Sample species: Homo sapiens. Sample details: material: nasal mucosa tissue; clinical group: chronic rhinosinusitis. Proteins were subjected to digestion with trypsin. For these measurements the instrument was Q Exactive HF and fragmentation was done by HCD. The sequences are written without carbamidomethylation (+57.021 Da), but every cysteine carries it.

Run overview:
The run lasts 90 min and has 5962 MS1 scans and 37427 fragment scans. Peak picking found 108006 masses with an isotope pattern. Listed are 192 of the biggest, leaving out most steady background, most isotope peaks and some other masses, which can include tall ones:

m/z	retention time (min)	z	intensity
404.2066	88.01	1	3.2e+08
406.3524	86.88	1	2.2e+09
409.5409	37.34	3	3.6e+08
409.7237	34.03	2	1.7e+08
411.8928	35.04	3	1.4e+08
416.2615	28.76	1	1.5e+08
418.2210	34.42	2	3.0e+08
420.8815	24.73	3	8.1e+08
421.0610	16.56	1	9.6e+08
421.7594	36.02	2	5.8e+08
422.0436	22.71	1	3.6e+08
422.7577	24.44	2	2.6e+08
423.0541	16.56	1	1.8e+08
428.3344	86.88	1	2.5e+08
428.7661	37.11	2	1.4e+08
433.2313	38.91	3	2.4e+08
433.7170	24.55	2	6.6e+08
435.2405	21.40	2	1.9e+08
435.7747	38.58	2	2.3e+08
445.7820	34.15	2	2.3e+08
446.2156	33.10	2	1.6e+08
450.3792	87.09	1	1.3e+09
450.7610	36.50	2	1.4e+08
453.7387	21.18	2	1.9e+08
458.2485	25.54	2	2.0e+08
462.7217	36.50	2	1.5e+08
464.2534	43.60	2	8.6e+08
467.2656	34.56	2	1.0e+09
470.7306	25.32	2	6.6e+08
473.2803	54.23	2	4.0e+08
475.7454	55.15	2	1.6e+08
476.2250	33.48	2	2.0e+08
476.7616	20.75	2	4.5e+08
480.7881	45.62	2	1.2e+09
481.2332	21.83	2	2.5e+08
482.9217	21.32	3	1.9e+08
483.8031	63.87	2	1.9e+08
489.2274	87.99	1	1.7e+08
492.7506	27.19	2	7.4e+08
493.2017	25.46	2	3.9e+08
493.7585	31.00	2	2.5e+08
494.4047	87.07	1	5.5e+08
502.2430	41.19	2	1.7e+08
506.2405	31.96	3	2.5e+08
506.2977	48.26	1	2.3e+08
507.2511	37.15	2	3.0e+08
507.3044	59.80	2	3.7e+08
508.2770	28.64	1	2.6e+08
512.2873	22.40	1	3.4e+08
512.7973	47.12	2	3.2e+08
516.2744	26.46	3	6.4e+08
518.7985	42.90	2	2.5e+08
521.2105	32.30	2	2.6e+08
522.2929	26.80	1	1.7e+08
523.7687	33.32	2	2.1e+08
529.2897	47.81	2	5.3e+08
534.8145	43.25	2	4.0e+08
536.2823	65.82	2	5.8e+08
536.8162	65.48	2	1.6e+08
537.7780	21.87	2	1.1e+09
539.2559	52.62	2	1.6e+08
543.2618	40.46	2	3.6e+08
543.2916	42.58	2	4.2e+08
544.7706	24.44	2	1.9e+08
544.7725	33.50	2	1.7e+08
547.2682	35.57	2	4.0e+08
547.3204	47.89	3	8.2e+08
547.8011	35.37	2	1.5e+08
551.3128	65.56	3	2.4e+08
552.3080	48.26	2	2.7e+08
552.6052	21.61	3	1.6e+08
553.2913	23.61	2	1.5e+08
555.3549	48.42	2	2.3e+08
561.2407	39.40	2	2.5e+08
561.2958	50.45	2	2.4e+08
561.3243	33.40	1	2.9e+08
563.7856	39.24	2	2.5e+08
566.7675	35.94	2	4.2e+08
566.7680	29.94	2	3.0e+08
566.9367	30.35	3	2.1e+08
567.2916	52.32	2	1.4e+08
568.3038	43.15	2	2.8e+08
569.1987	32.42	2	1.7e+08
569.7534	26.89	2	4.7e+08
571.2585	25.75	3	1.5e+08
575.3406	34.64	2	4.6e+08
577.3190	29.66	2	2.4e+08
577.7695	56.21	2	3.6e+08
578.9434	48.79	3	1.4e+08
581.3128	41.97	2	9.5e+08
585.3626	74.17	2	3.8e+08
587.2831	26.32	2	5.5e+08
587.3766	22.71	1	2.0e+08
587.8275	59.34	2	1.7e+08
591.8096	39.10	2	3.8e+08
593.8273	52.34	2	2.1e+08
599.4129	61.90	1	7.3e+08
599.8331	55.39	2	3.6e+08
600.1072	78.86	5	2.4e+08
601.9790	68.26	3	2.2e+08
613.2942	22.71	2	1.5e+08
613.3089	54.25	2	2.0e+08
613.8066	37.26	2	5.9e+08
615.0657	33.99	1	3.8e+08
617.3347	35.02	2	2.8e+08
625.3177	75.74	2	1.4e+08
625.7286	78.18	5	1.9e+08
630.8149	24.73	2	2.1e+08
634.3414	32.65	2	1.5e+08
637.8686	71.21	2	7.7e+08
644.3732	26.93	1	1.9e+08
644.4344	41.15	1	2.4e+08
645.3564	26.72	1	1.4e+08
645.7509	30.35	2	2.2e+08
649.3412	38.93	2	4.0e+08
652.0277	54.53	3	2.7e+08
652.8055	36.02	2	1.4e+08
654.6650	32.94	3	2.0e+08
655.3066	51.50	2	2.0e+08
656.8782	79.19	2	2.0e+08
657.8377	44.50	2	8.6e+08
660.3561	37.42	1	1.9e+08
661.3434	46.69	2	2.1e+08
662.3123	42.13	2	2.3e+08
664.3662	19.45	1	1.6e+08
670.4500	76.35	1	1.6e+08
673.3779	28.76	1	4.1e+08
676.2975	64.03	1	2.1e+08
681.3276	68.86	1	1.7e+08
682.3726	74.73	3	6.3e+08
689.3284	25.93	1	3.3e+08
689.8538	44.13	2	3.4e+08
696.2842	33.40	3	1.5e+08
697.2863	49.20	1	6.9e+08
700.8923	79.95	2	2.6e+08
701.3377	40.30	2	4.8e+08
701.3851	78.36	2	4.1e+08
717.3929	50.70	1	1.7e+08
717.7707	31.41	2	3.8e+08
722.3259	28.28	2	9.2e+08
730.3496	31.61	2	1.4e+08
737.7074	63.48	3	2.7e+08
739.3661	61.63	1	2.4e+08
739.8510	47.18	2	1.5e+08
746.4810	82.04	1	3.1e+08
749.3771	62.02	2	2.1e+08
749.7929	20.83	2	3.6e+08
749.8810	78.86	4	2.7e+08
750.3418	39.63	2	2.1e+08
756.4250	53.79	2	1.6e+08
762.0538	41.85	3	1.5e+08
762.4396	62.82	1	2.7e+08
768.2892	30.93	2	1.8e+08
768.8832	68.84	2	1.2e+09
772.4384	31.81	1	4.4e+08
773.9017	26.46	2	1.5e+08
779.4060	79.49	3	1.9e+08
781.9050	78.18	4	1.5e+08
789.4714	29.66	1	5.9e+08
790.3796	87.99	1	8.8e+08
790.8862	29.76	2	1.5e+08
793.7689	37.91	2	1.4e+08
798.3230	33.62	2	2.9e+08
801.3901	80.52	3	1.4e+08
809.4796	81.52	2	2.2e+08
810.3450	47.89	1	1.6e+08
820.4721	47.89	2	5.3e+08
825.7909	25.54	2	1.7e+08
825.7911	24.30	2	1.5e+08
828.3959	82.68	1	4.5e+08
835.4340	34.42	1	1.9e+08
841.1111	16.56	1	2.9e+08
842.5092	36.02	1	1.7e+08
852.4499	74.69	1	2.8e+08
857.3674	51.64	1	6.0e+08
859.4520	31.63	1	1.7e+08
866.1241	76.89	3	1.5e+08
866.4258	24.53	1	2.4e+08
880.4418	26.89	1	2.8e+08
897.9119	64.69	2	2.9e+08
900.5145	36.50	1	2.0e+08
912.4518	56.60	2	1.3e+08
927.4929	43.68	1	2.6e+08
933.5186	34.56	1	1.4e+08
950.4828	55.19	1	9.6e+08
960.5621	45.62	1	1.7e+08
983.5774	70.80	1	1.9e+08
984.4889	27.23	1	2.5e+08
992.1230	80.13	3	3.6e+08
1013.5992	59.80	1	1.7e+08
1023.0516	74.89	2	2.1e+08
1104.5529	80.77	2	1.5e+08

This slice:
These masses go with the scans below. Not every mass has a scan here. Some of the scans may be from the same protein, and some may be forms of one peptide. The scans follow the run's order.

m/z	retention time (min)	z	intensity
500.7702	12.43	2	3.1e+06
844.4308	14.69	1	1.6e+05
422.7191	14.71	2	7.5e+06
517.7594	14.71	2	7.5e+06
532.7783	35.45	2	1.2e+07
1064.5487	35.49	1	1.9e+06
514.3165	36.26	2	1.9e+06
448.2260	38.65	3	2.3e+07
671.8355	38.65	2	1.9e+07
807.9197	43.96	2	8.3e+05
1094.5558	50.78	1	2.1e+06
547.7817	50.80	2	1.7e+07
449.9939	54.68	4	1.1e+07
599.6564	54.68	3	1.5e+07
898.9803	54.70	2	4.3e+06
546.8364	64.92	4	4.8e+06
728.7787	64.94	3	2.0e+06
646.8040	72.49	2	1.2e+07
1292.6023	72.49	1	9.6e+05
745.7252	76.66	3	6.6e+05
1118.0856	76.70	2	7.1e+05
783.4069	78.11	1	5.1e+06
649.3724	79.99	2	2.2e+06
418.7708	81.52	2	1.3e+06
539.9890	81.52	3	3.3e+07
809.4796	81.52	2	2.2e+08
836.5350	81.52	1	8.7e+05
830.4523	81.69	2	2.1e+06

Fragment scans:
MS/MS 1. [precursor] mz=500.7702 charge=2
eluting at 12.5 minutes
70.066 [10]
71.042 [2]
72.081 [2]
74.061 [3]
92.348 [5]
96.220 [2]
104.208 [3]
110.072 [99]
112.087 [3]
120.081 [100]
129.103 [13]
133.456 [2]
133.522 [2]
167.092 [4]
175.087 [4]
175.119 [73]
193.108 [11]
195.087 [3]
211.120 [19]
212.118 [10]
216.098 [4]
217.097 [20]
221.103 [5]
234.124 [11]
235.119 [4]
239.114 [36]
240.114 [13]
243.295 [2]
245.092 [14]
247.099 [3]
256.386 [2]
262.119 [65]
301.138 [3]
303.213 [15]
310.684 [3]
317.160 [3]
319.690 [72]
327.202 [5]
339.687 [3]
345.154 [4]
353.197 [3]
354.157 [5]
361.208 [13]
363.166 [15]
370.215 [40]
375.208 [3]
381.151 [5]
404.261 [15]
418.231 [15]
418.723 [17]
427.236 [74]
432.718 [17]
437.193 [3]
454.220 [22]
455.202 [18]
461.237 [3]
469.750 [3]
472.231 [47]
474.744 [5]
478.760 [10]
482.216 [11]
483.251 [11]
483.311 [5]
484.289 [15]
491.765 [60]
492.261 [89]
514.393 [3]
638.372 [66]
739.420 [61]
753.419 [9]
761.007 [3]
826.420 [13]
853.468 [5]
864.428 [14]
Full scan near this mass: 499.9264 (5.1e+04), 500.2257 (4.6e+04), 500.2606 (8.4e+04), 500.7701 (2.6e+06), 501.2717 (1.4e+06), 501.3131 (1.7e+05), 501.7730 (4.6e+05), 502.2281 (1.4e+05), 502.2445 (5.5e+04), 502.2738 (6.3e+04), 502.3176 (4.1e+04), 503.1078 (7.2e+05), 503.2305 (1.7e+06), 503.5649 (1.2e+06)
Peptide matches: {"FNTHPTKR": "98%"}
Source protein: Collagen alpha-3(VI) chain (COL6A3, P12111)
Matched peaks: 70.066: imm. P | 74.061: imm. T | 110.072: imm. H | 112.087: imm. R-NH3 | 120.081: imm. F | 175.119: y1 | 211.120: internal TH-CO | 216.098: internal NT | 221.103: internal TH-H2O | 234.124: a2 | 235.119: internal HP | 239.114: internal TH | 245.092: b2-NH3 | 262.119: b2 | 303.213: y2 | 310.684: y5-H2O 2+ | 319.690: y5 2+ | 327.202: internal PTK | 345.154: b3-H2O | 361.208: y6-H2O 2+ | 363.166: b3 | 370.215: y6 2+ | 404.261: y3 | 418.231: y7-H2O 2+ | 418.723: y7-NH3 2+ | 427.236: y7 2+ | 482.216: b4-H2O | 484.289: y4-NH3 | 491.765: prec-H2O 2+ | 492.261: prec-NH3 2+ | 638.372: y5 | 739.420: y6 | 826.420: b7 | 853.468: y7

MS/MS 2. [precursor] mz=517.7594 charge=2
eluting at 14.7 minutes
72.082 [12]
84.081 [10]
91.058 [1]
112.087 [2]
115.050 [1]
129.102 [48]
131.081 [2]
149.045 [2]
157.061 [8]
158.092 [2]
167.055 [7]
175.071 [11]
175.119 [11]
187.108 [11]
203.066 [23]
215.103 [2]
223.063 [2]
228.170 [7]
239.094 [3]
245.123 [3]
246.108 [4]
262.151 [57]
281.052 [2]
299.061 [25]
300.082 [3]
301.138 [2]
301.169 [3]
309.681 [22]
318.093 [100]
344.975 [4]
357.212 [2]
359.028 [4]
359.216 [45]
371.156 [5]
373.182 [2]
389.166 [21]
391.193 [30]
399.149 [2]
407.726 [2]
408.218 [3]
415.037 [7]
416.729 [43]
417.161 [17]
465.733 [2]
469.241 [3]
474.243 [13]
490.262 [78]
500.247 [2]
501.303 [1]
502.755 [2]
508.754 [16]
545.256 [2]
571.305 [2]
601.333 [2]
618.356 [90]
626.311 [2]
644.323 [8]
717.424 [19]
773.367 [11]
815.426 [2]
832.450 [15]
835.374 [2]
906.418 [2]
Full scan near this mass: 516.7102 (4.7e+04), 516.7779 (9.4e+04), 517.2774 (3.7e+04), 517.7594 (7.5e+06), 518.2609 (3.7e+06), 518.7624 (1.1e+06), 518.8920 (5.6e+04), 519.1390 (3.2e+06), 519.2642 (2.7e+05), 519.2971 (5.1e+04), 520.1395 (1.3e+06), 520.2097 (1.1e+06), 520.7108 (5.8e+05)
Peptide matches: {"SDDVKVESR": "99%"}
Source protein: Collagen alpha-3(VI) chain (COL6A3, P12111)
Matched peaks: 72.082: imm. V | 84.081: imm. K-NH3 | 112.087: imm. R-NH3 | 158.092: y1-NH3 | 175.071: a2 | 175.119: y1 | 187.108: internal DV-CO | 203.066: b2 | 215.103: internal DV | 228.170: internal VK | 245.123: y2-NH3 | 262.151: y2 | 300.082: b3-H2O | 301.169: y5-NH3 2+ | 309.681: y5 2+ | 318.093: b3 | 357.212: internal KVE | 359.216: y6 2+ | 373.182: y3-H2O | 389.166: a4 | 391.193: y3 | 399.149: b4-H2O | 407.726: y7-H2O 2+ | 408.218: y7-NH3 2+ | 416.729: y7 2+ | 417.161: b4 | 465.733: y8-NH3 2+ | 474.243: y8 2+ | 490.262: y4 | 508.754: prec-H2O 2+ | 545.256: b5 | 601.333: y5-NH3 | 618.356: y5 | 626.311: b6-H2O | 644.323: b6 | 717.424: y6 | 773.367: b7 | 815.426: y7-NH3 | 832.450: y7

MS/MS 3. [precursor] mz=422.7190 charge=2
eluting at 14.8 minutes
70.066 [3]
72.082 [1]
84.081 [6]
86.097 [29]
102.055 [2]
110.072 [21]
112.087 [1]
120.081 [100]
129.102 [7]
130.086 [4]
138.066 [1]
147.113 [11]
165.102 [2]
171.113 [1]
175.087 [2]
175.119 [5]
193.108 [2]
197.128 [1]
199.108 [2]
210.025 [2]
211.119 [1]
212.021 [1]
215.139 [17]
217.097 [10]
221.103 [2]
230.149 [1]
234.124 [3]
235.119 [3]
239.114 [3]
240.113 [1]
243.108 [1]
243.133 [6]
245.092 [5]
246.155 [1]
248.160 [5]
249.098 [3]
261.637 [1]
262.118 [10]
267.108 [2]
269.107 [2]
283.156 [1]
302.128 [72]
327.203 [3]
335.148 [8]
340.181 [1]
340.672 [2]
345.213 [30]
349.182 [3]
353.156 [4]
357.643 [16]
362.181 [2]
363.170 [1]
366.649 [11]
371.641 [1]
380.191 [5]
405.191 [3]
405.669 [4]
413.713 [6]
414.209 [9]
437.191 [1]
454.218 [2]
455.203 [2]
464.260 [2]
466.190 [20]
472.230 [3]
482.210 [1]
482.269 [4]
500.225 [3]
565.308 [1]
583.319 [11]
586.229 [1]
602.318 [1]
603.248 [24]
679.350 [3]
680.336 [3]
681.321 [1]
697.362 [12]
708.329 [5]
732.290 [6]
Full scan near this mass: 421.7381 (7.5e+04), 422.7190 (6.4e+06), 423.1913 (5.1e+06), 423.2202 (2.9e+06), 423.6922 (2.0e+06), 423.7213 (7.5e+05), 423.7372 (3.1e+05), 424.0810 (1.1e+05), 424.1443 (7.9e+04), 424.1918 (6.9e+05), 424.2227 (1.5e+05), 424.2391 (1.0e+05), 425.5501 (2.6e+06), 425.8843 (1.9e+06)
Relative to scan 1, the neutral mass is about 156.10 Da lighter. Shared peaks include scan 1's b2 and b3. Shifted by that mass: scan 1's y2 to 147.113 (y1 here), y3 to 248.160 (y2 here), y5 to 482.269 (y4 here), y6 to 583.319 (y5 here), y7 to 697.362 (y6 here).
Peptide matches: {"FNTHPTK": "99%"}
Source protein: Collagen alpha-3(VI) chain (COL6A3, P12111)
Matched peaks: 70.066: imm. P | 84.081: imm. K-NH3 | 110.072: imm. H | 120.081: imm. F | 129.102: y1-H2O | 130.086: y1-NH3 | 147.113: y1 | 171.113: internal PT-CO | 199.108: internal PT | 211.119: internal TH-CO | 221.103: internal TH-H2O | 230.149: y2-H2O | 234.124: a2 | 235.119: internal HP | 239.114: internal TH | 245.092: b2-NH3 | 248.160: y2 | 262.118: b2 | 283.156: y5-H2O 2+ | 327.203: y3-H2O | 335.148: internal NTH-H2O | 340.181: y6-H2O 2+ | 340.672: y6-NH3 2+ | 345.213: y3 | 349.182: y6 2+ | 353.156: internal NTH | 363.170: b3 | 413.713: prec-H2O 2+ | 414.209: prec-NH3 2+ | 464.260: y4-H2O | 472.230: a4 | 482.210: b4-H2O | 482.269: y4 | 500.225: b4 | 565.308: y5-H2O | 583.319: y5 | 679.350: y6-H2O | 680.336: y6-NH3 | 697.362: y6

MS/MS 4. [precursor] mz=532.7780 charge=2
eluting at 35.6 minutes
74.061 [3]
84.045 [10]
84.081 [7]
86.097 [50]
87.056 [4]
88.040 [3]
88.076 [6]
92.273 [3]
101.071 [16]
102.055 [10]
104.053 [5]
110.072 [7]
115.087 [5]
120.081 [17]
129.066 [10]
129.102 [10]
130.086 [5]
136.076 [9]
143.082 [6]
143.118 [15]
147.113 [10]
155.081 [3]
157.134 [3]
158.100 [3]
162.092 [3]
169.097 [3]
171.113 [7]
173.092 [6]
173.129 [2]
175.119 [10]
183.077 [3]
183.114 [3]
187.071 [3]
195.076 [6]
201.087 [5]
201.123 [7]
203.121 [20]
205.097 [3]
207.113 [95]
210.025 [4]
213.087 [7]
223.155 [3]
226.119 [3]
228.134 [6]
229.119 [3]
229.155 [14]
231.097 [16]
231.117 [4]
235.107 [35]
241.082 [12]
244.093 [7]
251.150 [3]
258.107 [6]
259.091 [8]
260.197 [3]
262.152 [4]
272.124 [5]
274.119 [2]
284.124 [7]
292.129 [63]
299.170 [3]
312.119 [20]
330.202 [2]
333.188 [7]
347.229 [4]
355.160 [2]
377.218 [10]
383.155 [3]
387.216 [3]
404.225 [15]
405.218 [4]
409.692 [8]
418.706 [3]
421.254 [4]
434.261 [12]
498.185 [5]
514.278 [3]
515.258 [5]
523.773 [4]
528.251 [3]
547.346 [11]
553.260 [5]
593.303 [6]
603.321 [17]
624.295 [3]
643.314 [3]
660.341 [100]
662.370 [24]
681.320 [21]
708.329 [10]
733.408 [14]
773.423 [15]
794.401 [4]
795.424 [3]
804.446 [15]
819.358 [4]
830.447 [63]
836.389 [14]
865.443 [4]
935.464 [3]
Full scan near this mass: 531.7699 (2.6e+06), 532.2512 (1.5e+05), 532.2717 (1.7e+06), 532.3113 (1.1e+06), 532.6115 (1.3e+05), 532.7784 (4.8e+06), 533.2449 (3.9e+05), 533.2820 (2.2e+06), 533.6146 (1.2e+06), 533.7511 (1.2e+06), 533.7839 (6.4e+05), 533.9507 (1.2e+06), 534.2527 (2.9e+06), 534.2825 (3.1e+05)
Peptide matches: {"SFGLGAQAASR": "99%"}
Source protein: Collagen alpha-3(VI) chain (COL6A3, P12111)
Matched peaks: 84.045: imm. Q-NH3 | 86.097: imm. L/I | 101.071: imm. Q | 115.087: internal AA-CO | 120.081: imm. F | 129.066: internal GA | 143.082: internal AA | 143.118: internal GL-CO | 171.113: internal GL | 175.119: y1 | 205.097: internal FG | 207.113: a2 | 228.134: internal GLG | 235.107: b2 | 262.152: y2 | 274.119: b3-H2O | 292.129: b3 | 299.170: internal GLGA | 333.188: y3 | 387.216: y8 2+ | 404.225: y4 | 514.278: y5-H2O | 515.258: b6-H2O | 523.773: prec-H2O 2+ | 603.321: y6 | 643.314: b7-H2O | 660.341: y7 | 773.423: y8 | 830.447: y9

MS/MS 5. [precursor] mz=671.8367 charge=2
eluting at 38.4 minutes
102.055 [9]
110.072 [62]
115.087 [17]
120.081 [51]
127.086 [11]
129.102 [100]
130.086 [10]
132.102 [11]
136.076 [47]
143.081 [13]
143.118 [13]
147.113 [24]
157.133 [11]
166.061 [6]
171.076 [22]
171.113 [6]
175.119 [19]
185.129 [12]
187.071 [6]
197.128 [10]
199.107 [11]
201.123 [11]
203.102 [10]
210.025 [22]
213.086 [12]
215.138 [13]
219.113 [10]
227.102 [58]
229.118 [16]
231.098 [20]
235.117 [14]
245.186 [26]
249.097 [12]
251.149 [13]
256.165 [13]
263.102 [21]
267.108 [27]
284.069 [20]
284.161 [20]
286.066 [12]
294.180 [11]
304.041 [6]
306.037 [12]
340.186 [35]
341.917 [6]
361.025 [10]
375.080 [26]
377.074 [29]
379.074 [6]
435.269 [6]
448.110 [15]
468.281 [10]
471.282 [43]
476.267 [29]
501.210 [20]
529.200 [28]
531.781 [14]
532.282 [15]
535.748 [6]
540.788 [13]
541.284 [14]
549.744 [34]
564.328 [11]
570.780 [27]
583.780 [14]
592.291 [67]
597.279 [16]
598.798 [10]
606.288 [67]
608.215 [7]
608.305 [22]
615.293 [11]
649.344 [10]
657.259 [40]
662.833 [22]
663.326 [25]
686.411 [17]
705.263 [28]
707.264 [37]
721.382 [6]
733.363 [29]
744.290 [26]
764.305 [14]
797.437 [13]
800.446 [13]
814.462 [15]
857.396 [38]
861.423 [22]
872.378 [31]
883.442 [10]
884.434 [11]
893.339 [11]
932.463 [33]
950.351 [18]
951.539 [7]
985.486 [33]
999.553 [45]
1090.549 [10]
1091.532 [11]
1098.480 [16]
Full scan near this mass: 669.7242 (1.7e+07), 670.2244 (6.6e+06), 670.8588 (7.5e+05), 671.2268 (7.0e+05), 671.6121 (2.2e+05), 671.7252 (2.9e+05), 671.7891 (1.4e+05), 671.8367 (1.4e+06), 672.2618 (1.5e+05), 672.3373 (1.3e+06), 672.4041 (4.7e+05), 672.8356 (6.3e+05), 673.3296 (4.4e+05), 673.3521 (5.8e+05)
Peptide matches: {"FDEHQSKPEIL": "99%"}
Source protein: Collagen alpha-3(VI) chain (COL6A3, P12111)
Matched peaks: 102.055: imm. E | 110.072: imm. H | 120.081: imm. F | 132.102: y1 | 245.186: y2 | 263.102: b2 | 340.186: internal PEI | 468.281: internal KPEI | 471.282: y4 | 476.267: y8 2+ | 501.210: a4 | 529.200: b4 | 531.781: y9-H2O 2+ | 532.282: y9-NH3 2+ | 540.788: y9 2+ | 549.744: b9 2+ | 597.279: b10-H2O 2+ | 606.288: b10 2+ | 657.259: b5 | 662.833: prec-H2O 2+ | 663.326: prec-NH3 2+ | 686.411: y6 | 744.290: b6 | 797.437: y7-NH3 | 814.462: y7 | 872.378: b7 | 951.539: y8 | 1098.480: b9

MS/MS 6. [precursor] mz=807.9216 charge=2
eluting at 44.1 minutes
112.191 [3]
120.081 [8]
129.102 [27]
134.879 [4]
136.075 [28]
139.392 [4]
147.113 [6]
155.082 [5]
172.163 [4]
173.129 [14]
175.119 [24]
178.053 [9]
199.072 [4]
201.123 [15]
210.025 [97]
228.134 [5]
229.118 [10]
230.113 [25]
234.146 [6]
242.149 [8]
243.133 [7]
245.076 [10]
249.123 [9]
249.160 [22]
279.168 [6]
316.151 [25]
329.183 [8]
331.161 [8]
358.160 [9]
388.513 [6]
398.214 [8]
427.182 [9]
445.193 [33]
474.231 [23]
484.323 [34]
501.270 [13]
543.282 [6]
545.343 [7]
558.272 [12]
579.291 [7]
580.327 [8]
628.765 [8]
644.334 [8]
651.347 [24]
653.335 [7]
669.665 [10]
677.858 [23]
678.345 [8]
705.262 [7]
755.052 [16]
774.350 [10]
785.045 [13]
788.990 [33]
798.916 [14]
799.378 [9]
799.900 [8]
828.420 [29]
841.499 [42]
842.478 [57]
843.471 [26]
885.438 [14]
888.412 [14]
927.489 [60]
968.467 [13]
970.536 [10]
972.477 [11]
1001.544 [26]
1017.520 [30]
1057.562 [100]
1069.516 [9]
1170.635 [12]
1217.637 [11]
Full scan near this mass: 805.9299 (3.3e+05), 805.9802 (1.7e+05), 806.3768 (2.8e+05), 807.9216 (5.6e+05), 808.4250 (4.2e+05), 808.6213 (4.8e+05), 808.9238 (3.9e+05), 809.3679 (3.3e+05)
Peptide matches: {"SLDEISQ[Deamidated]PAQELKR": "80%", "SLDEISQPAQ[Deamidated]ELKR": "15%"}
Source protein: Collagen alpha-3(VI) chain (COL6A3, P12111)
Matched peaks, assuming the first: 173.129: a2 | 175.119: y1 | 201.123: b2 | 316.151: b3 | 358.160: internal LDE | 427.182: b4-H2O | 445.193: b4 | 545.343: y4 | 558.272: b5 | 774.350: b7 | 798.916: prec-H2O 2+ | 841.499: y7 | 970.536: y8 | 1057.562: y9 | 1170.635: y10

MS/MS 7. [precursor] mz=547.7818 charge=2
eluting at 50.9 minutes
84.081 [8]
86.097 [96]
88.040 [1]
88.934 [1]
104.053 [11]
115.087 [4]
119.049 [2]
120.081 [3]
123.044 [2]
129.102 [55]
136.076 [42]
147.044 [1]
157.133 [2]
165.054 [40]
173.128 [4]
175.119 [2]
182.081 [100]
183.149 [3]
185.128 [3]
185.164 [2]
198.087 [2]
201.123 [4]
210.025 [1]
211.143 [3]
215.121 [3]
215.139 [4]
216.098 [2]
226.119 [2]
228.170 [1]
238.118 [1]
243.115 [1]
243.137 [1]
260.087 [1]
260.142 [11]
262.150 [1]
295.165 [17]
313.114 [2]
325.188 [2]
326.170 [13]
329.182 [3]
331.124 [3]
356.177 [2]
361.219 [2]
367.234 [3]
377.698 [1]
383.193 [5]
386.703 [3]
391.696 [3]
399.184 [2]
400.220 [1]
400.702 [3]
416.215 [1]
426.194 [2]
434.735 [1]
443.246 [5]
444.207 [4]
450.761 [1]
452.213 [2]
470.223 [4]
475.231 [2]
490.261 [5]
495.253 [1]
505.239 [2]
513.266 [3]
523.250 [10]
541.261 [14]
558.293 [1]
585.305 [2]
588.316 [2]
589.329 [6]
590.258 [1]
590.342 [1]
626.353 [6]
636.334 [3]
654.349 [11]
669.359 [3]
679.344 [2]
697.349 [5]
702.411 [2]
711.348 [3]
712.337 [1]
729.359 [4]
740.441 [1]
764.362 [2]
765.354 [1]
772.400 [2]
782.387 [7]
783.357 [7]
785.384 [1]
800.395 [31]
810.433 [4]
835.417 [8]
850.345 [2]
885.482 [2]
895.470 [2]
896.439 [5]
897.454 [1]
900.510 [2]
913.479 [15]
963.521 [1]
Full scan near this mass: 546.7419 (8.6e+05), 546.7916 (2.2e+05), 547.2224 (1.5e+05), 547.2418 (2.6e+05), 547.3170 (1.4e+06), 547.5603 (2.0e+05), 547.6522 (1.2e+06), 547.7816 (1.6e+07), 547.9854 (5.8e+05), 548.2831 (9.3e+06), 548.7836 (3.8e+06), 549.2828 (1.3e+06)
Peptide matches: {"MKPLDGSALY": "99%"}
Source protein: Collagen alpha-3(VI) chain (COL6A3, P12111)
Matched peaks: 84.081: imm. K-NH3 | 86.097: imm. L/I | 88.040: imm. D | 104.053: imm. M | 136.076: imm. Y | 157.133: internal AL-CO | 182.081: y1 | 183.149: internal PL-CO | 185.128: internal AL | 198.087: internal GSA-H2O | 211.143: internal PL | 216.098: internal GSA | 243.115: b2-NH3 | 260.087: internal DGS | 260.142: b2 | 295.165: y2 | 326.170: internal PLD | 329.182: internal GSAL | 331.124: internal DGSA | 356.177: b7-H2O 2+ | 383.193: internal PLDG | 391.696: b8-H2O 2+ | 400.702: b8 2+ | 470.223: internal PLDGS | 541.261: internal PLDGSA | 585.305: b5 | 711.348: b7-H2O | 712.337: b7-NH3 | 729.359: b7 | 772.400: a8 | 782.387: b8-H2O | 800.395: b8 | 835.417: y8 | 885.482: a9 | 895.470: b9-H2O | 913.479: b9 | 963.521: y9

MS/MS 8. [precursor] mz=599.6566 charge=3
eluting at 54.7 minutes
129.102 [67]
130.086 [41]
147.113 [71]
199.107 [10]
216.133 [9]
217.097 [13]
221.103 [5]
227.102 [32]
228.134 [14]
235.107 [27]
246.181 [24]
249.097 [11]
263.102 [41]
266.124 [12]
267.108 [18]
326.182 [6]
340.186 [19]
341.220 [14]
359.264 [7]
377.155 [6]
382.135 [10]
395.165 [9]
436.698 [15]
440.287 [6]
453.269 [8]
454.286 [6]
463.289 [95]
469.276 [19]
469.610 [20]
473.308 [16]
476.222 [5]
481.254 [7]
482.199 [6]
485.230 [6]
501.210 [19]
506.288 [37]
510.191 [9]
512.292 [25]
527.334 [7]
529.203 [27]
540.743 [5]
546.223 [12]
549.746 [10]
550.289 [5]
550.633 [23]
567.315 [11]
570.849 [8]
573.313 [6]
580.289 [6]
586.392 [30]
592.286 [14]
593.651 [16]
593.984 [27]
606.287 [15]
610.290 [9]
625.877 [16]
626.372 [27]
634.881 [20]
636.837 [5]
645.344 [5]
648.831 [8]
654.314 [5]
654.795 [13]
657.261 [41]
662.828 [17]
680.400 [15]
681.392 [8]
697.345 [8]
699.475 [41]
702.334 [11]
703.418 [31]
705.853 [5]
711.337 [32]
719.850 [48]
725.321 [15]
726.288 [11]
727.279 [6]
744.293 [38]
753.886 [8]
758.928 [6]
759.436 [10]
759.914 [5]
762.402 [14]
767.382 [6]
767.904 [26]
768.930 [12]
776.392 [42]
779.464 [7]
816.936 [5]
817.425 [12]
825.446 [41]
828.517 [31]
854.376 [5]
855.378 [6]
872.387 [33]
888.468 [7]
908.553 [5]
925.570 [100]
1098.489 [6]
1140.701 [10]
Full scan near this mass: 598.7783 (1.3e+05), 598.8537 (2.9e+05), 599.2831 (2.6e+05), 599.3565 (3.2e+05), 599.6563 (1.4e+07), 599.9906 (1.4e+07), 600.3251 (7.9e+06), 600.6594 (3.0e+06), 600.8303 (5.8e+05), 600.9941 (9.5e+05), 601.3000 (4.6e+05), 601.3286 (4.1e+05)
Against scan 5, the neutral mass is about 454.29 Da heavier. Shared peaks include scan 5's b2, b4, b5, b6, b7, b9, b9 2+ and b10 2+. Moved by the same mass: scan 5's y1 to 586.392 (y5 here), y2 to 699.475 (y6 here), y4 to 925.570 (y8 here), y6 to 1140.701 (y10 here).
Peptide matches: {"FDEHQSKPEILNLVK": "99%"}
Source protein: Collagen alpha-3(VI) chain (COL6A3, P12111)
Matched peaks: 129.102: y1-H2O | 130.086: y1-NH3 | 147.113: y1 | 199.107: internal PE-CO | 216.133: internal SK | 227.102: internal PE | 228.134: internal LN | 235.107: a2 | 246.181: y2 | 249.097: internal EH-H2O | 263.102: b2 | 266.124: internal HQ | 267.108: internal EH | 340.186: internal PEI | 341.220: internal ILN | 359.264: y3 | 377.155: internal EHQ-H2O | 382.135: internal DEH | 395.165: internal EHQ | 436.698: b7 2+ | 440.287: internal LNLV | 453.269: internal PEIL | 454.286: y8-H2O 2+ | 463.289: y8 2+ | 469.276: y12 3+ | 469.610: y12 3+ isotope | 473.308: y4 | 476.222: b8-H2O 2+ | 481.254: internal HQSK | 482.199: internal EHQS | 501.210: a4 | 510.191: internal DEHQ | 512.292: y13 3+ | 527.334: y9 2+ | 529.203: b4 | 540.743: b9-H2O 2+ | 549.746: b9 2+ | 550.633: y14 3+ | 567.315: internal PEILN | 570.849: y10 2+ | 586.392: y5 | 593.651: prec-H2O 3+ | 593.984: prec-NH3 3+ | 606.287: b10 2+ | 625.877: y11-H2O 2+ | 626.372: y11-NH3 2+ | 634.881: y11 2+ | 654.314: b11-NH3 2+ | 657.261: b5 | 662.828: b11 2+ | 680.400: internal PEILNL | 699.475: y6 | 711.337: b12-NH3 2+ | 719.850: b12 2+ | 726.288: b6-H2O | 744.293: b6 | 758.928: y13-H2O 2+ | 759.436: y13-H2O 2+ isotope | 767.382: b13-H2O 2+ | 776.392: b13 2+ | 825.446: y14 2+ | 828.517: y7 | 854.376: b7-H2O | 872.387: b7 | 925.570: y8 | 1098.489: b9 | 1140.701: y10

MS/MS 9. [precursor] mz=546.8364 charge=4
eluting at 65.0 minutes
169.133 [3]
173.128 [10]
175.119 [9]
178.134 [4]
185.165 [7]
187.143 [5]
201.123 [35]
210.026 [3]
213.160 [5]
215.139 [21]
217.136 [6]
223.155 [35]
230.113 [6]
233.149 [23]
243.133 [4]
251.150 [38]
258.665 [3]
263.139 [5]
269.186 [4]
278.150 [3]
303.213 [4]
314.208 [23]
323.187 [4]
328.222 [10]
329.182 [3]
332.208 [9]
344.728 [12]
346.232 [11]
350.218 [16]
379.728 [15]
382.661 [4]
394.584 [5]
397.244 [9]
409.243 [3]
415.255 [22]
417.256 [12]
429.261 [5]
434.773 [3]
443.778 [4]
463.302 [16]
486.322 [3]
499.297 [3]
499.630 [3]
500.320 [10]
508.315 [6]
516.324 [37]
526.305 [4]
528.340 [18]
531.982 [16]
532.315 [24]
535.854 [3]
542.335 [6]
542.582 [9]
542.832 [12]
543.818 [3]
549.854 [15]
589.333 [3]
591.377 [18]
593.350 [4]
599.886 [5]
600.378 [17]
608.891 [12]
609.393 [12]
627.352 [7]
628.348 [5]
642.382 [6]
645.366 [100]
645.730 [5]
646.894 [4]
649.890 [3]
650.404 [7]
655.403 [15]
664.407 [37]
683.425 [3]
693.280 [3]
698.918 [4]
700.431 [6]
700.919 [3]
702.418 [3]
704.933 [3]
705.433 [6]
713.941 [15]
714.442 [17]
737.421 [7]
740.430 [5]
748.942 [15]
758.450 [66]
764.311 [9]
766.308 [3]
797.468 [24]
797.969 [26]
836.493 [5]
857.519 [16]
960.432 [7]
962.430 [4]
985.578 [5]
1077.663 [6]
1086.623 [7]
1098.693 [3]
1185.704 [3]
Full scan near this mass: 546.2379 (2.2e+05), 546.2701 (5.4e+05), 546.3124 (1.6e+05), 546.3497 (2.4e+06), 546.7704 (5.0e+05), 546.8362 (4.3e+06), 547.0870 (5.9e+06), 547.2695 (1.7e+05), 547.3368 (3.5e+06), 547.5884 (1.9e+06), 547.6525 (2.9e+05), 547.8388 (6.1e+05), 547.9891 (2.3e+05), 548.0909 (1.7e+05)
Peptide matches: {"HIVLKPPTIVTQVIEVNKR": "99%"}
Source protein: Collagen alpha-3(VI) chain (COL6A3, P12111)
Matched peaks: 173.128: internal VT-CO | 175.119: y1 | 185.165: internal IV-CO | 187.143: internal TI-CO | 201.123: internal VT | 213.160: internal IV | 215.139: internal TI | 223.155: a2 | 230.113: internal TQ | 243.133: internal IE | 251.150: b2 | 258.665: y4 2+ | 303.213: y2 | 314.208: internal TIV | 323.187: y5 2+ | 329.182: internal VTQ | 332.208: b3-H2O | 344.728: b6 2+ | 350.218: b3 | 379.728: y6 2+ | 409.243: internal PPTI | 415.255: internal TIVT | 417.256: y3 | 429.261: y7 2+ | 434.773: b8-H2O 2+ | 443.778: b8 2+ | 463.302: b4 | 499.297: y4-NH3 | 499.630: y13 3+ | 500.320: b9 2+ | 508.315: internal PPTIV | 516.324: y4 | 531.982: y14 3+ | 532.315: y14 3+ isotope | 542.335: prec-H2O 4+ | 542.582: prec-NH3 4+ | 542.832: prec-NH3 4+ isotope | 543.818: y9 2+ | 549.854: b10 2+ | 591.377: b11-H2O 2+ | 593.350: y10 2+ | 600.378: b11 2+ | 627.352: y5-H2O | 645.366: y5 | 649.890: y11 2+ | 655.403: b12-H2O 2+ | 664.407: b12 2+ | 704.933: b13-H2O 2+ | 705.433: b13-NH3 2+ | 713.941: b13 2+ | 714.442: b13 2+ isotope | 748.942: y13 2+ | 758.450: y6 | 797.468: y14 2+ | 797.969: y14 2+ isotope | 857.519: y7 | 985.578: y8 | 1086.623: y9 | 1098.693: b10

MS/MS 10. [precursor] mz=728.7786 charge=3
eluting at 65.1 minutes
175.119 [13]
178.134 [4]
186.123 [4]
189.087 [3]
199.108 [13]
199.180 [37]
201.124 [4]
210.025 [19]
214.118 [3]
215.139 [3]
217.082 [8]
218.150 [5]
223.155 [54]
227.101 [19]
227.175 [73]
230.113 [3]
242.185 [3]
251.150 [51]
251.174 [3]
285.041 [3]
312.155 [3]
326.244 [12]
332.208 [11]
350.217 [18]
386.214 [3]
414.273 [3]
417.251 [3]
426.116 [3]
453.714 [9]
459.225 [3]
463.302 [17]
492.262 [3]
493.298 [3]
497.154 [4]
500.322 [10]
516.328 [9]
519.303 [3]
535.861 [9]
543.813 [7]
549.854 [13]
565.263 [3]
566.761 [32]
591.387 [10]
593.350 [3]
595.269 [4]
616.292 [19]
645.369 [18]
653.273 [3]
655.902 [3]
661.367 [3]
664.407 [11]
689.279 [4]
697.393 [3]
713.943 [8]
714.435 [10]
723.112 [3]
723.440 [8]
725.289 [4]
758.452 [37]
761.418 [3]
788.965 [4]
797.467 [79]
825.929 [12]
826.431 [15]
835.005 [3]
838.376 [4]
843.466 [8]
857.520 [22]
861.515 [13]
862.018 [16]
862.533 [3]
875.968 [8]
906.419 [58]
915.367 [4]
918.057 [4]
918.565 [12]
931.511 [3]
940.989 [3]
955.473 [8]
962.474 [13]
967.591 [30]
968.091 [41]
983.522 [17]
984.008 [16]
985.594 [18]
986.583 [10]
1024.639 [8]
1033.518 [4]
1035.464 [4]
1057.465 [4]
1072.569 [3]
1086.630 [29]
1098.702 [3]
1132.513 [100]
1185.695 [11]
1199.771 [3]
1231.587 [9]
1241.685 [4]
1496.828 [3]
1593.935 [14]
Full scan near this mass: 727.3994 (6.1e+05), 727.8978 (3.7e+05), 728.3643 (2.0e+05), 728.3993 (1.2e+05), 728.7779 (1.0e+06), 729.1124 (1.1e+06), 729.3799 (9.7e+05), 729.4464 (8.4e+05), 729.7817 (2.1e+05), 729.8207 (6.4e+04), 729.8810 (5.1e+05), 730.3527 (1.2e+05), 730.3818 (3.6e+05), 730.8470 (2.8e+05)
Same neutral mass as scan 9, in a different charge state and at about the same time. The peaks in common include that scan's y4, y5, y6, y7, y9, y9 2+, y10 2+ and y14 2+.
Peptide matches: {"HIVLKPPTIVTQVIEVNKR": "99%"}
Source protein: Collagen alpha-3(VI) chain (COL6A3, P12111)
Matched peaks: 175.119: y1 | 186.123: internal VN-CO | 199.108: internal PT | 201.124: internal VT | 214.118: internal VN | 215.139: internal TI | 223.155: a2 | 230.113: internal TQ | 242.185: internal LK | 251.150: b2 | 326.244: internal IVL | 332.208: b3-H2O | 350.217: b3 | 417.251: y3 | 463.302: b4 | 493.298: y8 2+ | 500.322: b9 2+ | 516.328: y4 | 543.813: y9 2+ | 549.854: b10 2+ | 593.350: y10 2+ | 645.369: y5 | 655.902: b12-NH3 2+ | 664.407: b12 2+ | 713.943: b13 2+ | 723.112: prec-NH3 3+ | 723.440: prec-NH3 3+ isotope | 758.452: y6 | 788.965: y14-NH3 2+ | 797.467: y14 2+ | 835.005: b15 2+ | 857.520: y7 | 861.515: y15 2+ | 862.018: y15 2+ isotope | 918.057: y16 2+ | 967.591: y17 2+ | 968.091: y17 2+ isotope | 1086.630: y9 | 1098.702: b10 | 1185.695: y10 | 1593.935: y14

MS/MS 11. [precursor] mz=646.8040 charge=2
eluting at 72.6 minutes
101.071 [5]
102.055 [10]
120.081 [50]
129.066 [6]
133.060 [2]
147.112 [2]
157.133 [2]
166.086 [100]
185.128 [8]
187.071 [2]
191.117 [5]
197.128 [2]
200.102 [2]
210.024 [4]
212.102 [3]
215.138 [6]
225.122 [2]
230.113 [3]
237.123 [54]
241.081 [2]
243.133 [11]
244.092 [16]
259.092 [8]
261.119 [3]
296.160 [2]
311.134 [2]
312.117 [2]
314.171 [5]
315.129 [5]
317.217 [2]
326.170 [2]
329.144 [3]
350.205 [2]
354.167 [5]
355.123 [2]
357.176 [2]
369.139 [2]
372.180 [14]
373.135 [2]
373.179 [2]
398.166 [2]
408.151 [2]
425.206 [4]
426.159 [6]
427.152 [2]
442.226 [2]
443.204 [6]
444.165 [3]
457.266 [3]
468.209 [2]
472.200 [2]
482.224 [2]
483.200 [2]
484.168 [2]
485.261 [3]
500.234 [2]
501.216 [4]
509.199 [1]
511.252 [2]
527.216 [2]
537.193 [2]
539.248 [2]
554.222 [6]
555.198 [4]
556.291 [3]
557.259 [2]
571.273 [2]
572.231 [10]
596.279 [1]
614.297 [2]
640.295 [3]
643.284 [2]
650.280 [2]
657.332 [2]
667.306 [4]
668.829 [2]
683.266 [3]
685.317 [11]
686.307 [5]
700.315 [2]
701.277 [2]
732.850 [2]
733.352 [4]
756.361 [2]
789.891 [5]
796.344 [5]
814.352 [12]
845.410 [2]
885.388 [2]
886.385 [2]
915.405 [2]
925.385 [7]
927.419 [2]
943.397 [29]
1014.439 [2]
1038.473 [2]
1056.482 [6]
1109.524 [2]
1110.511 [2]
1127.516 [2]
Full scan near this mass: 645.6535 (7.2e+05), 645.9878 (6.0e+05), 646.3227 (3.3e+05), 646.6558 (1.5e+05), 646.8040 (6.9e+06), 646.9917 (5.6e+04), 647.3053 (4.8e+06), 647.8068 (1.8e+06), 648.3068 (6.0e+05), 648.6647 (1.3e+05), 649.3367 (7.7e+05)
Peptide matches: {"GADQAELEEIAF": "99%"}
Source protein: Collagen alpha-3(VI) chain (COL6A3, P12111)
Matched peaks: 101.071: a2 | 102.055: imm. E | 120.081: imm. F | 129.066: b2 | 157.133: internal IA-CO | 166.086: y1 | 185.128: internal IA | 187.071: internal AD | 200.102: internal QA | 215.138: internal EL-CO | 225.122: internal EL-H2O | 237.123: y2 | 241.081: internal EE-H2O | 243.133: internal EL | 244.092: b3 | 259.092: internal EE | 296.160: internal AEL-H2O | 311.134: internal QAE-H2O | 314.171: internal AEL | 315.129: internal ADQ | 329.144: internal QAE | 350.205: y3 | 355.123: b4-NH3 | 426.159: b5-NH3 | 442.226: internal QAEL | 485.261: internal LEEI | 501.216: internal ELEE | 554.222: b6-H2O | 555.198: b6-NH3 | 572.231: b6 | 667.306: b7-H2O | 685.317: b7 | 796.344: b8-H2O | 814.352: b8 | 915.405: a9 | 925.385: b9-H2O | 943.397: b9 | 1038.473: b10-H2O | 1056.482: b10 | 1127.516: b11

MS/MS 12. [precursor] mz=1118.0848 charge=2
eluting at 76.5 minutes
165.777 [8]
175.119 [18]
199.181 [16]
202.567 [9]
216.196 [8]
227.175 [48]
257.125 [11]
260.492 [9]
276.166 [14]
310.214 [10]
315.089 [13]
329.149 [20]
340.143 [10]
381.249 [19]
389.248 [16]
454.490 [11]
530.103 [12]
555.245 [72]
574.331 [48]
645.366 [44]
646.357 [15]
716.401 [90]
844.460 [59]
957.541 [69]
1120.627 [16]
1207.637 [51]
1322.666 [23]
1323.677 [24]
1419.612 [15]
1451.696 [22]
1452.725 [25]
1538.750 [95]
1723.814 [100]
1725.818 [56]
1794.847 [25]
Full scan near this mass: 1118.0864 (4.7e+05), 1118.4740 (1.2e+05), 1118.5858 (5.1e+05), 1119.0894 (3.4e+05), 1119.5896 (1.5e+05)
Peptide matches: {"LLLTAGQSEDSYLQAANALTR": "99%"}
Source protein: Collagen alpha-3(VI) chain (COL6A3, P12111)
Matched peaks: 175.119: y1 | 199.181: a2 | 227.175: b2 | 257.125: internal AGQ | 276.166: y2 | 389.248: y3 | 574.331: y5 | 645.366: y6 | 716.401: y7 | 844.460: y8 | 957.541: y9 | 1207.637: y11 | 1322.666: y12 | 1323.677: y12 isotope | 1451.696: y13 | 1538.750: y14 | 1723.814: y16 | 1794.847: y17

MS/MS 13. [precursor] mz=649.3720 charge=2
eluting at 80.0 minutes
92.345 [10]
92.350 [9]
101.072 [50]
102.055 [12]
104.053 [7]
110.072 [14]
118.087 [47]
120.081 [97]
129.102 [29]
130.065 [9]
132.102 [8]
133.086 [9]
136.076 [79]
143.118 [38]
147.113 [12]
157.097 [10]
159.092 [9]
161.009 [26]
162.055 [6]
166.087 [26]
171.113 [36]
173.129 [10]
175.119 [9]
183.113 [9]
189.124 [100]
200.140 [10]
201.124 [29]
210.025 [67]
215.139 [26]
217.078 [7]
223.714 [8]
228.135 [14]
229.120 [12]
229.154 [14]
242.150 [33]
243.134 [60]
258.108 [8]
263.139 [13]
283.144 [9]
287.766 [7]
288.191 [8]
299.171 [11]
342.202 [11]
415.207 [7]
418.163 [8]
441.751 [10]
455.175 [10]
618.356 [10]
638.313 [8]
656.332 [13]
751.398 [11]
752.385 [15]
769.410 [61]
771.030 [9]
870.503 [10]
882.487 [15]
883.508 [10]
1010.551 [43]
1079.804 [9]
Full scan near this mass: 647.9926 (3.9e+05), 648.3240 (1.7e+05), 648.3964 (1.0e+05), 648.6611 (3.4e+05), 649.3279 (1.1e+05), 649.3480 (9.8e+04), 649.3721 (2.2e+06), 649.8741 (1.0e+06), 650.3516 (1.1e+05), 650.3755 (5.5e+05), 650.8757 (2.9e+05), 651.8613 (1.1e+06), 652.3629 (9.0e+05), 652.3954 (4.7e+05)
Peptide matches: {"LEIGQDLIQVAV": "99%"}
Source protein: Collagen alpha-3(VI) chain (COL6A3, P12111)
Matched peaks: 101.072: imm. Q | 102.055: imm. E | 118.087: y1 | 171.113: y2-H2O | 189.124: y2 | 215.139: a2 | 243.134: b2 | 288.191: y3 | 299.171: internal IGQ | 342.202: internal DLI | 638.313: b6-H2O | 656.332: b6 | 751.398: b7-H2O | 752.385: b7-NH3 | 769.410: b7 | 882.487: b8 | 1010.551: b9

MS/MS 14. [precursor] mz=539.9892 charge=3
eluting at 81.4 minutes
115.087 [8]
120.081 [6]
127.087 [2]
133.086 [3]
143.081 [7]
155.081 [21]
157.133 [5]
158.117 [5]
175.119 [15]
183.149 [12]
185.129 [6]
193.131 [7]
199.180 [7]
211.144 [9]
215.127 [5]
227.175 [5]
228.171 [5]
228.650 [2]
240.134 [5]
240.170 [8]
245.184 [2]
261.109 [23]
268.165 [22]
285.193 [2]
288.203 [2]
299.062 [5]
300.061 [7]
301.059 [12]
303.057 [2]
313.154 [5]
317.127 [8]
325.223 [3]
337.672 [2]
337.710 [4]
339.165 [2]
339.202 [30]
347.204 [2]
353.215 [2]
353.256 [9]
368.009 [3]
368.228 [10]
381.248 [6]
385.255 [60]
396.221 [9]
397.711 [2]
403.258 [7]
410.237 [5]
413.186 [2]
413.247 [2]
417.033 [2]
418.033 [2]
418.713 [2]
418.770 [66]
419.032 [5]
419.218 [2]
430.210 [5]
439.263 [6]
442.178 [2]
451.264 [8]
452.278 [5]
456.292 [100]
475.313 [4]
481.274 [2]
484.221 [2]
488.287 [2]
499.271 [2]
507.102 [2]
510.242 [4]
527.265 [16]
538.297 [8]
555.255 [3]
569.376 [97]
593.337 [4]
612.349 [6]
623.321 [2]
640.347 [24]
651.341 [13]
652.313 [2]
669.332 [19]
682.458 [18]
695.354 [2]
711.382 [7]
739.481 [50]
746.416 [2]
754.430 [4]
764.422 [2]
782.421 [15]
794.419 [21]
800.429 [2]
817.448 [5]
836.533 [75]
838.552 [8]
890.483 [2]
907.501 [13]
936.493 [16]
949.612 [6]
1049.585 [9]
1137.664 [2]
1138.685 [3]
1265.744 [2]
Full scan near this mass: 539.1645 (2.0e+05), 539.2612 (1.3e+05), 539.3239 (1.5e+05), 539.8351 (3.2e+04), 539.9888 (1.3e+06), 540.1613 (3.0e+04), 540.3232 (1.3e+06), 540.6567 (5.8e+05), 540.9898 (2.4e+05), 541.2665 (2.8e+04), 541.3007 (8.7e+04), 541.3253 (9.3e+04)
Peptide matches: {"AAPLQGMLPGLLAPLR": "99%"}
Source protein: Collagen alpha-3(VI) chain (COL6A3, P12111)
Matched peaks: 115.087: a2 | 127.087: internal PG-CO | 143.081: b2 | 155.081: internal PG | 157.133: internal LA-CO | 175.119: y1 | 183.149: internal PL-CO | 185.129: internal LA | 193.131: y3 2+ | 199.180: internal LL-CO | 211.144: internal PL | 227.175: internal LL | 228.650: y4 2+ | 240.134: b3 | 268.165: internal LPG | 285.193: y5 2+ | 288.203: y2 | 317.127: internal QGM | 325.223: a4 | 339.202: internal PLQ | 353.215: b4 | 368.228: y3-NH3 | 381.248: internal LPGL | 385.255: y3 | 396.221: internal PLQG | 410.237: internal APLQ | 418.770: y8 2+ | 430.210: internal LQGM | 439.263: y4-NH3 | 456.292: y4 | 475.313: y9 2+ | 481.274: b5 | 527.265: internal PLQGM | 538.297: b6 | 569.376: y5 | 640.347: internal PLQGML | 652.313: b7-NH3 | 669.332: b7 | 682.458: y6 | 739.481: y7 | 754.430: a8 | 782.421: b8 | 836.533: y8 | 936.493: b10 | 949.612: y9 | 1049.585: b11 | 1265.744: y12

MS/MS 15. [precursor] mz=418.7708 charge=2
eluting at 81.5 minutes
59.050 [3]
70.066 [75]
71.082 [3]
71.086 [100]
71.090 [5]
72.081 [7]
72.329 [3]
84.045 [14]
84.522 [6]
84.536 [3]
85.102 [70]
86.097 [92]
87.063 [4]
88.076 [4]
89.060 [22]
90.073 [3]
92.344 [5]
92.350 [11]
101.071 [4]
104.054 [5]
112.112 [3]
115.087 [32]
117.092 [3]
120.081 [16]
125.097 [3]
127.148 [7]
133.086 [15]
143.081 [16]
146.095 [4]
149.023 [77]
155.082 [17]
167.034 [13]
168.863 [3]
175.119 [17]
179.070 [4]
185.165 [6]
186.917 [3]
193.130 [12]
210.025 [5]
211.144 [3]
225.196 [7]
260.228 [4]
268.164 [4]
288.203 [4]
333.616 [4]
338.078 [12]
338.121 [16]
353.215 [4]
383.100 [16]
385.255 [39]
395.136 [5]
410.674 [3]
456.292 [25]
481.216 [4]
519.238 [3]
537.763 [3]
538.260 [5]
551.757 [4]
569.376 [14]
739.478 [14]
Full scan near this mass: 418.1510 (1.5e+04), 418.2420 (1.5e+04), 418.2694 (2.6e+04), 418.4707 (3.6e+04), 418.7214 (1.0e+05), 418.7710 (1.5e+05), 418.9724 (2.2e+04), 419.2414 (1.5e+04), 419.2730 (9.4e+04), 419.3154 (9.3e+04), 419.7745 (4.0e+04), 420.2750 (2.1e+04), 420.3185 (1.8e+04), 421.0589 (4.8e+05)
Against scan 14, the neutral mass is about 781.42 Da lighter. The two peak together, so the shorter may have broken off the longer in the ion source. The peaks in common include that scan's y1, y2, y3, y4, y5 and y7. Moved by the same mass: scan 14's b11 to 268.164 (b3 here).
Peptide matches: {"PGLLAPLR": "99%"}
Source protein: Collagen alpha-3(VI) chain (COL6A3, P12111)
Matched peaks: 70.066: imm. P | 86.097: imm. L/I | 155.082: b2 | 175.119: y1 | 268.164: b3 | 288.203: y2 | 385.255: y3 | 456.292: y4 | 569.376: y5 | 739.478: y7

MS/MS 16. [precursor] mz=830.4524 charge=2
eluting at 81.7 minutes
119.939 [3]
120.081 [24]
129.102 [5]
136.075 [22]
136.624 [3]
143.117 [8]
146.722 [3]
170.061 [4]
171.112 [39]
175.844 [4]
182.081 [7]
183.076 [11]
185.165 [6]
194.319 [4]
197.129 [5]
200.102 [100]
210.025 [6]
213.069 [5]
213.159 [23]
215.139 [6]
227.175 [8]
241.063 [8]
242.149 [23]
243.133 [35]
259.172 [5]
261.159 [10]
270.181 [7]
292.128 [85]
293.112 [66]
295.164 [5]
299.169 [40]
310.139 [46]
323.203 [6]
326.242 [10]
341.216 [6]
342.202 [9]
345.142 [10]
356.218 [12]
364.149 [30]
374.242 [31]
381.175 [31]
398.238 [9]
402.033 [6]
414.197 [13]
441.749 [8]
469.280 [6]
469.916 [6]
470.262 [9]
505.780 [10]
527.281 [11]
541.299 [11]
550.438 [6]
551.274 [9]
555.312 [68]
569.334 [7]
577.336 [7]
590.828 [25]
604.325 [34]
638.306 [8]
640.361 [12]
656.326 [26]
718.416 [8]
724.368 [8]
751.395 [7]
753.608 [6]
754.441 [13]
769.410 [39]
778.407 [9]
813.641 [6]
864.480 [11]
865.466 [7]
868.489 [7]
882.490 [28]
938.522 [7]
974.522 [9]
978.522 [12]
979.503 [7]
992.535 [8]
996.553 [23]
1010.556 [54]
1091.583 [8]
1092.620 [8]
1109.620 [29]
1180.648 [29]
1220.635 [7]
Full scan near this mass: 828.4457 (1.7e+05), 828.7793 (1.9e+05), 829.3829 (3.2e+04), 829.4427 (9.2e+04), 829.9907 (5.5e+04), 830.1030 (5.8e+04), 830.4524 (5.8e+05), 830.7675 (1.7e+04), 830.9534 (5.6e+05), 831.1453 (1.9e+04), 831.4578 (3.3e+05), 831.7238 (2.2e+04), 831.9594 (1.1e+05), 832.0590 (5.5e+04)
Compared with scan 13, this peptide measures about 362.16 Da heavier. The peaks in common include scan 13's b2, b6, b7, b8 and b9. Shifted by that mass: scan 13's y2 to 551.274 (y5 here).
Peptide matches: {"LEIGQDLIQVAVAQY": "99%"}
Source protein: Collagen alpha-3(VI) chain (COL6A3, P12111)
Matched peaks: 136.075: imm. Y | 182.081: y1 | 215.139: a2 | 242.149: internal AVA | 243.133: b2 | 270.181: internal VAV | 292.128: y2-H2O | 293.112: y2-NH3 | 299.169: internal IGQ | 310.139: y2 | 341.216: internal IQV | 342.202: internal DLI | 356.218: b3 | 364.149: y3-NH3 | 381.175: y3 | 398.238: internal QVAV | 414.197: internal IGQD | 470.262: internal QDLI | 541.299: b5 | 551.274: y5 | 638.306: b6-H2O | 656.326: b6 | 751.395: b7-H2O | 769.410: b7 | 778.407: y7 | 864.480: b8-H2O | 865.466: b8-NH3 | 882.490: b8 | 992.535: b9-H2O | 1010.556: b9 | 1109.620: b10 | 1180.648: b11

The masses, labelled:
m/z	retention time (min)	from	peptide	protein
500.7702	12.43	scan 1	FNTHPTKR	COL6A3
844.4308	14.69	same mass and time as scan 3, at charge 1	FNTHPTK	COL6A3
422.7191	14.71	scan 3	FNTHPTK	COL6A3
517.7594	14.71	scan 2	SDDVKVESR	COL6A3
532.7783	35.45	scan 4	SFGLGAQAASR	COL6A3
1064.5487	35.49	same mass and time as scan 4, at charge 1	SFGLGAQAASR	COL6A3
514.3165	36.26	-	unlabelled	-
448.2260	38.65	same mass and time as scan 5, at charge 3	FDEHQSKPEIL	COL6A3
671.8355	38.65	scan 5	FDEHQSKPEIL	COL6A3
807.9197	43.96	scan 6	SLDEISQ[Deamidated]PAQELKR (site uncertain)	COL6A3
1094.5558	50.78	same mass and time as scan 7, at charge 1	MKPLDGSALY	COL6A3
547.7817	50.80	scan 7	MKPLDGSALY	COL6A3
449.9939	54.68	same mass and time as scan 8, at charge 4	FDEHQSKPEILNLVK	COL6A3
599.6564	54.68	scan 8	FDEHQSKPEILNLVK	COL6A3
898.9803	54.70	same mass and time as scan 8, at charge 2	FDEHQSKPEILNLVK	COL6A3
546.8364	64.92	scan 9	HIVLKPPTIVTQVIEVNKR	COL6A3
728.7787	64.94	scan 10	HIVLKPPTIVTQVIEVNKR	COL6A3
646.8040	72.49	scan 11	GADQAELEEIAF	COL6A3
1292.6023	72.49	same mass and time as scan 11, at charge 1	GADQAELEEIAF	COL6A3
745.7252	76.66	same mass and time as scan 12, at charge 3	LLLTAGQSEDSYLQAANALTR	COL6A3
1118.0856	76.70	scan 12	LLLTAGQSEDSYLQAANALTR	COL6A3
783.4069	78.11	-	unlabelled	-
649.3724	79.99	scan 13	LEIGQDLIQVAV	COL6A3
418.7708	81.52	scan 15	PGLLAPLR	COL6A3
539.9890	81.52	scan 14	AAPLQGMLPGLLAPLR	COL6A3
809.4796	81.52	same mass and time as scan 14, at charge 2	AAPLQGMLPGLLAPLR	COL6A3
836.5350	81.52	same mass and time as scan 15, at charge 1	PGLLAPLR	COL6A3
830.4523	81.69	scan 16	LEIGQDLIQVAVAQY	COL6A3

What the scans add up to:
- Scans 1, 2, 3, 4, 5, 6, 7, 8, 9, 10, 11, 12, 13, 14, 15 and 16: 15 peptides of Collagen alpha-3(VI) chain (COL6A3, P12111). These scans cover residues 376-386, 426-444, 475-489, 499-506, 515-524, 561-574, 586-597, 610-625, 748-768 and 881-904 of its 3177 residues.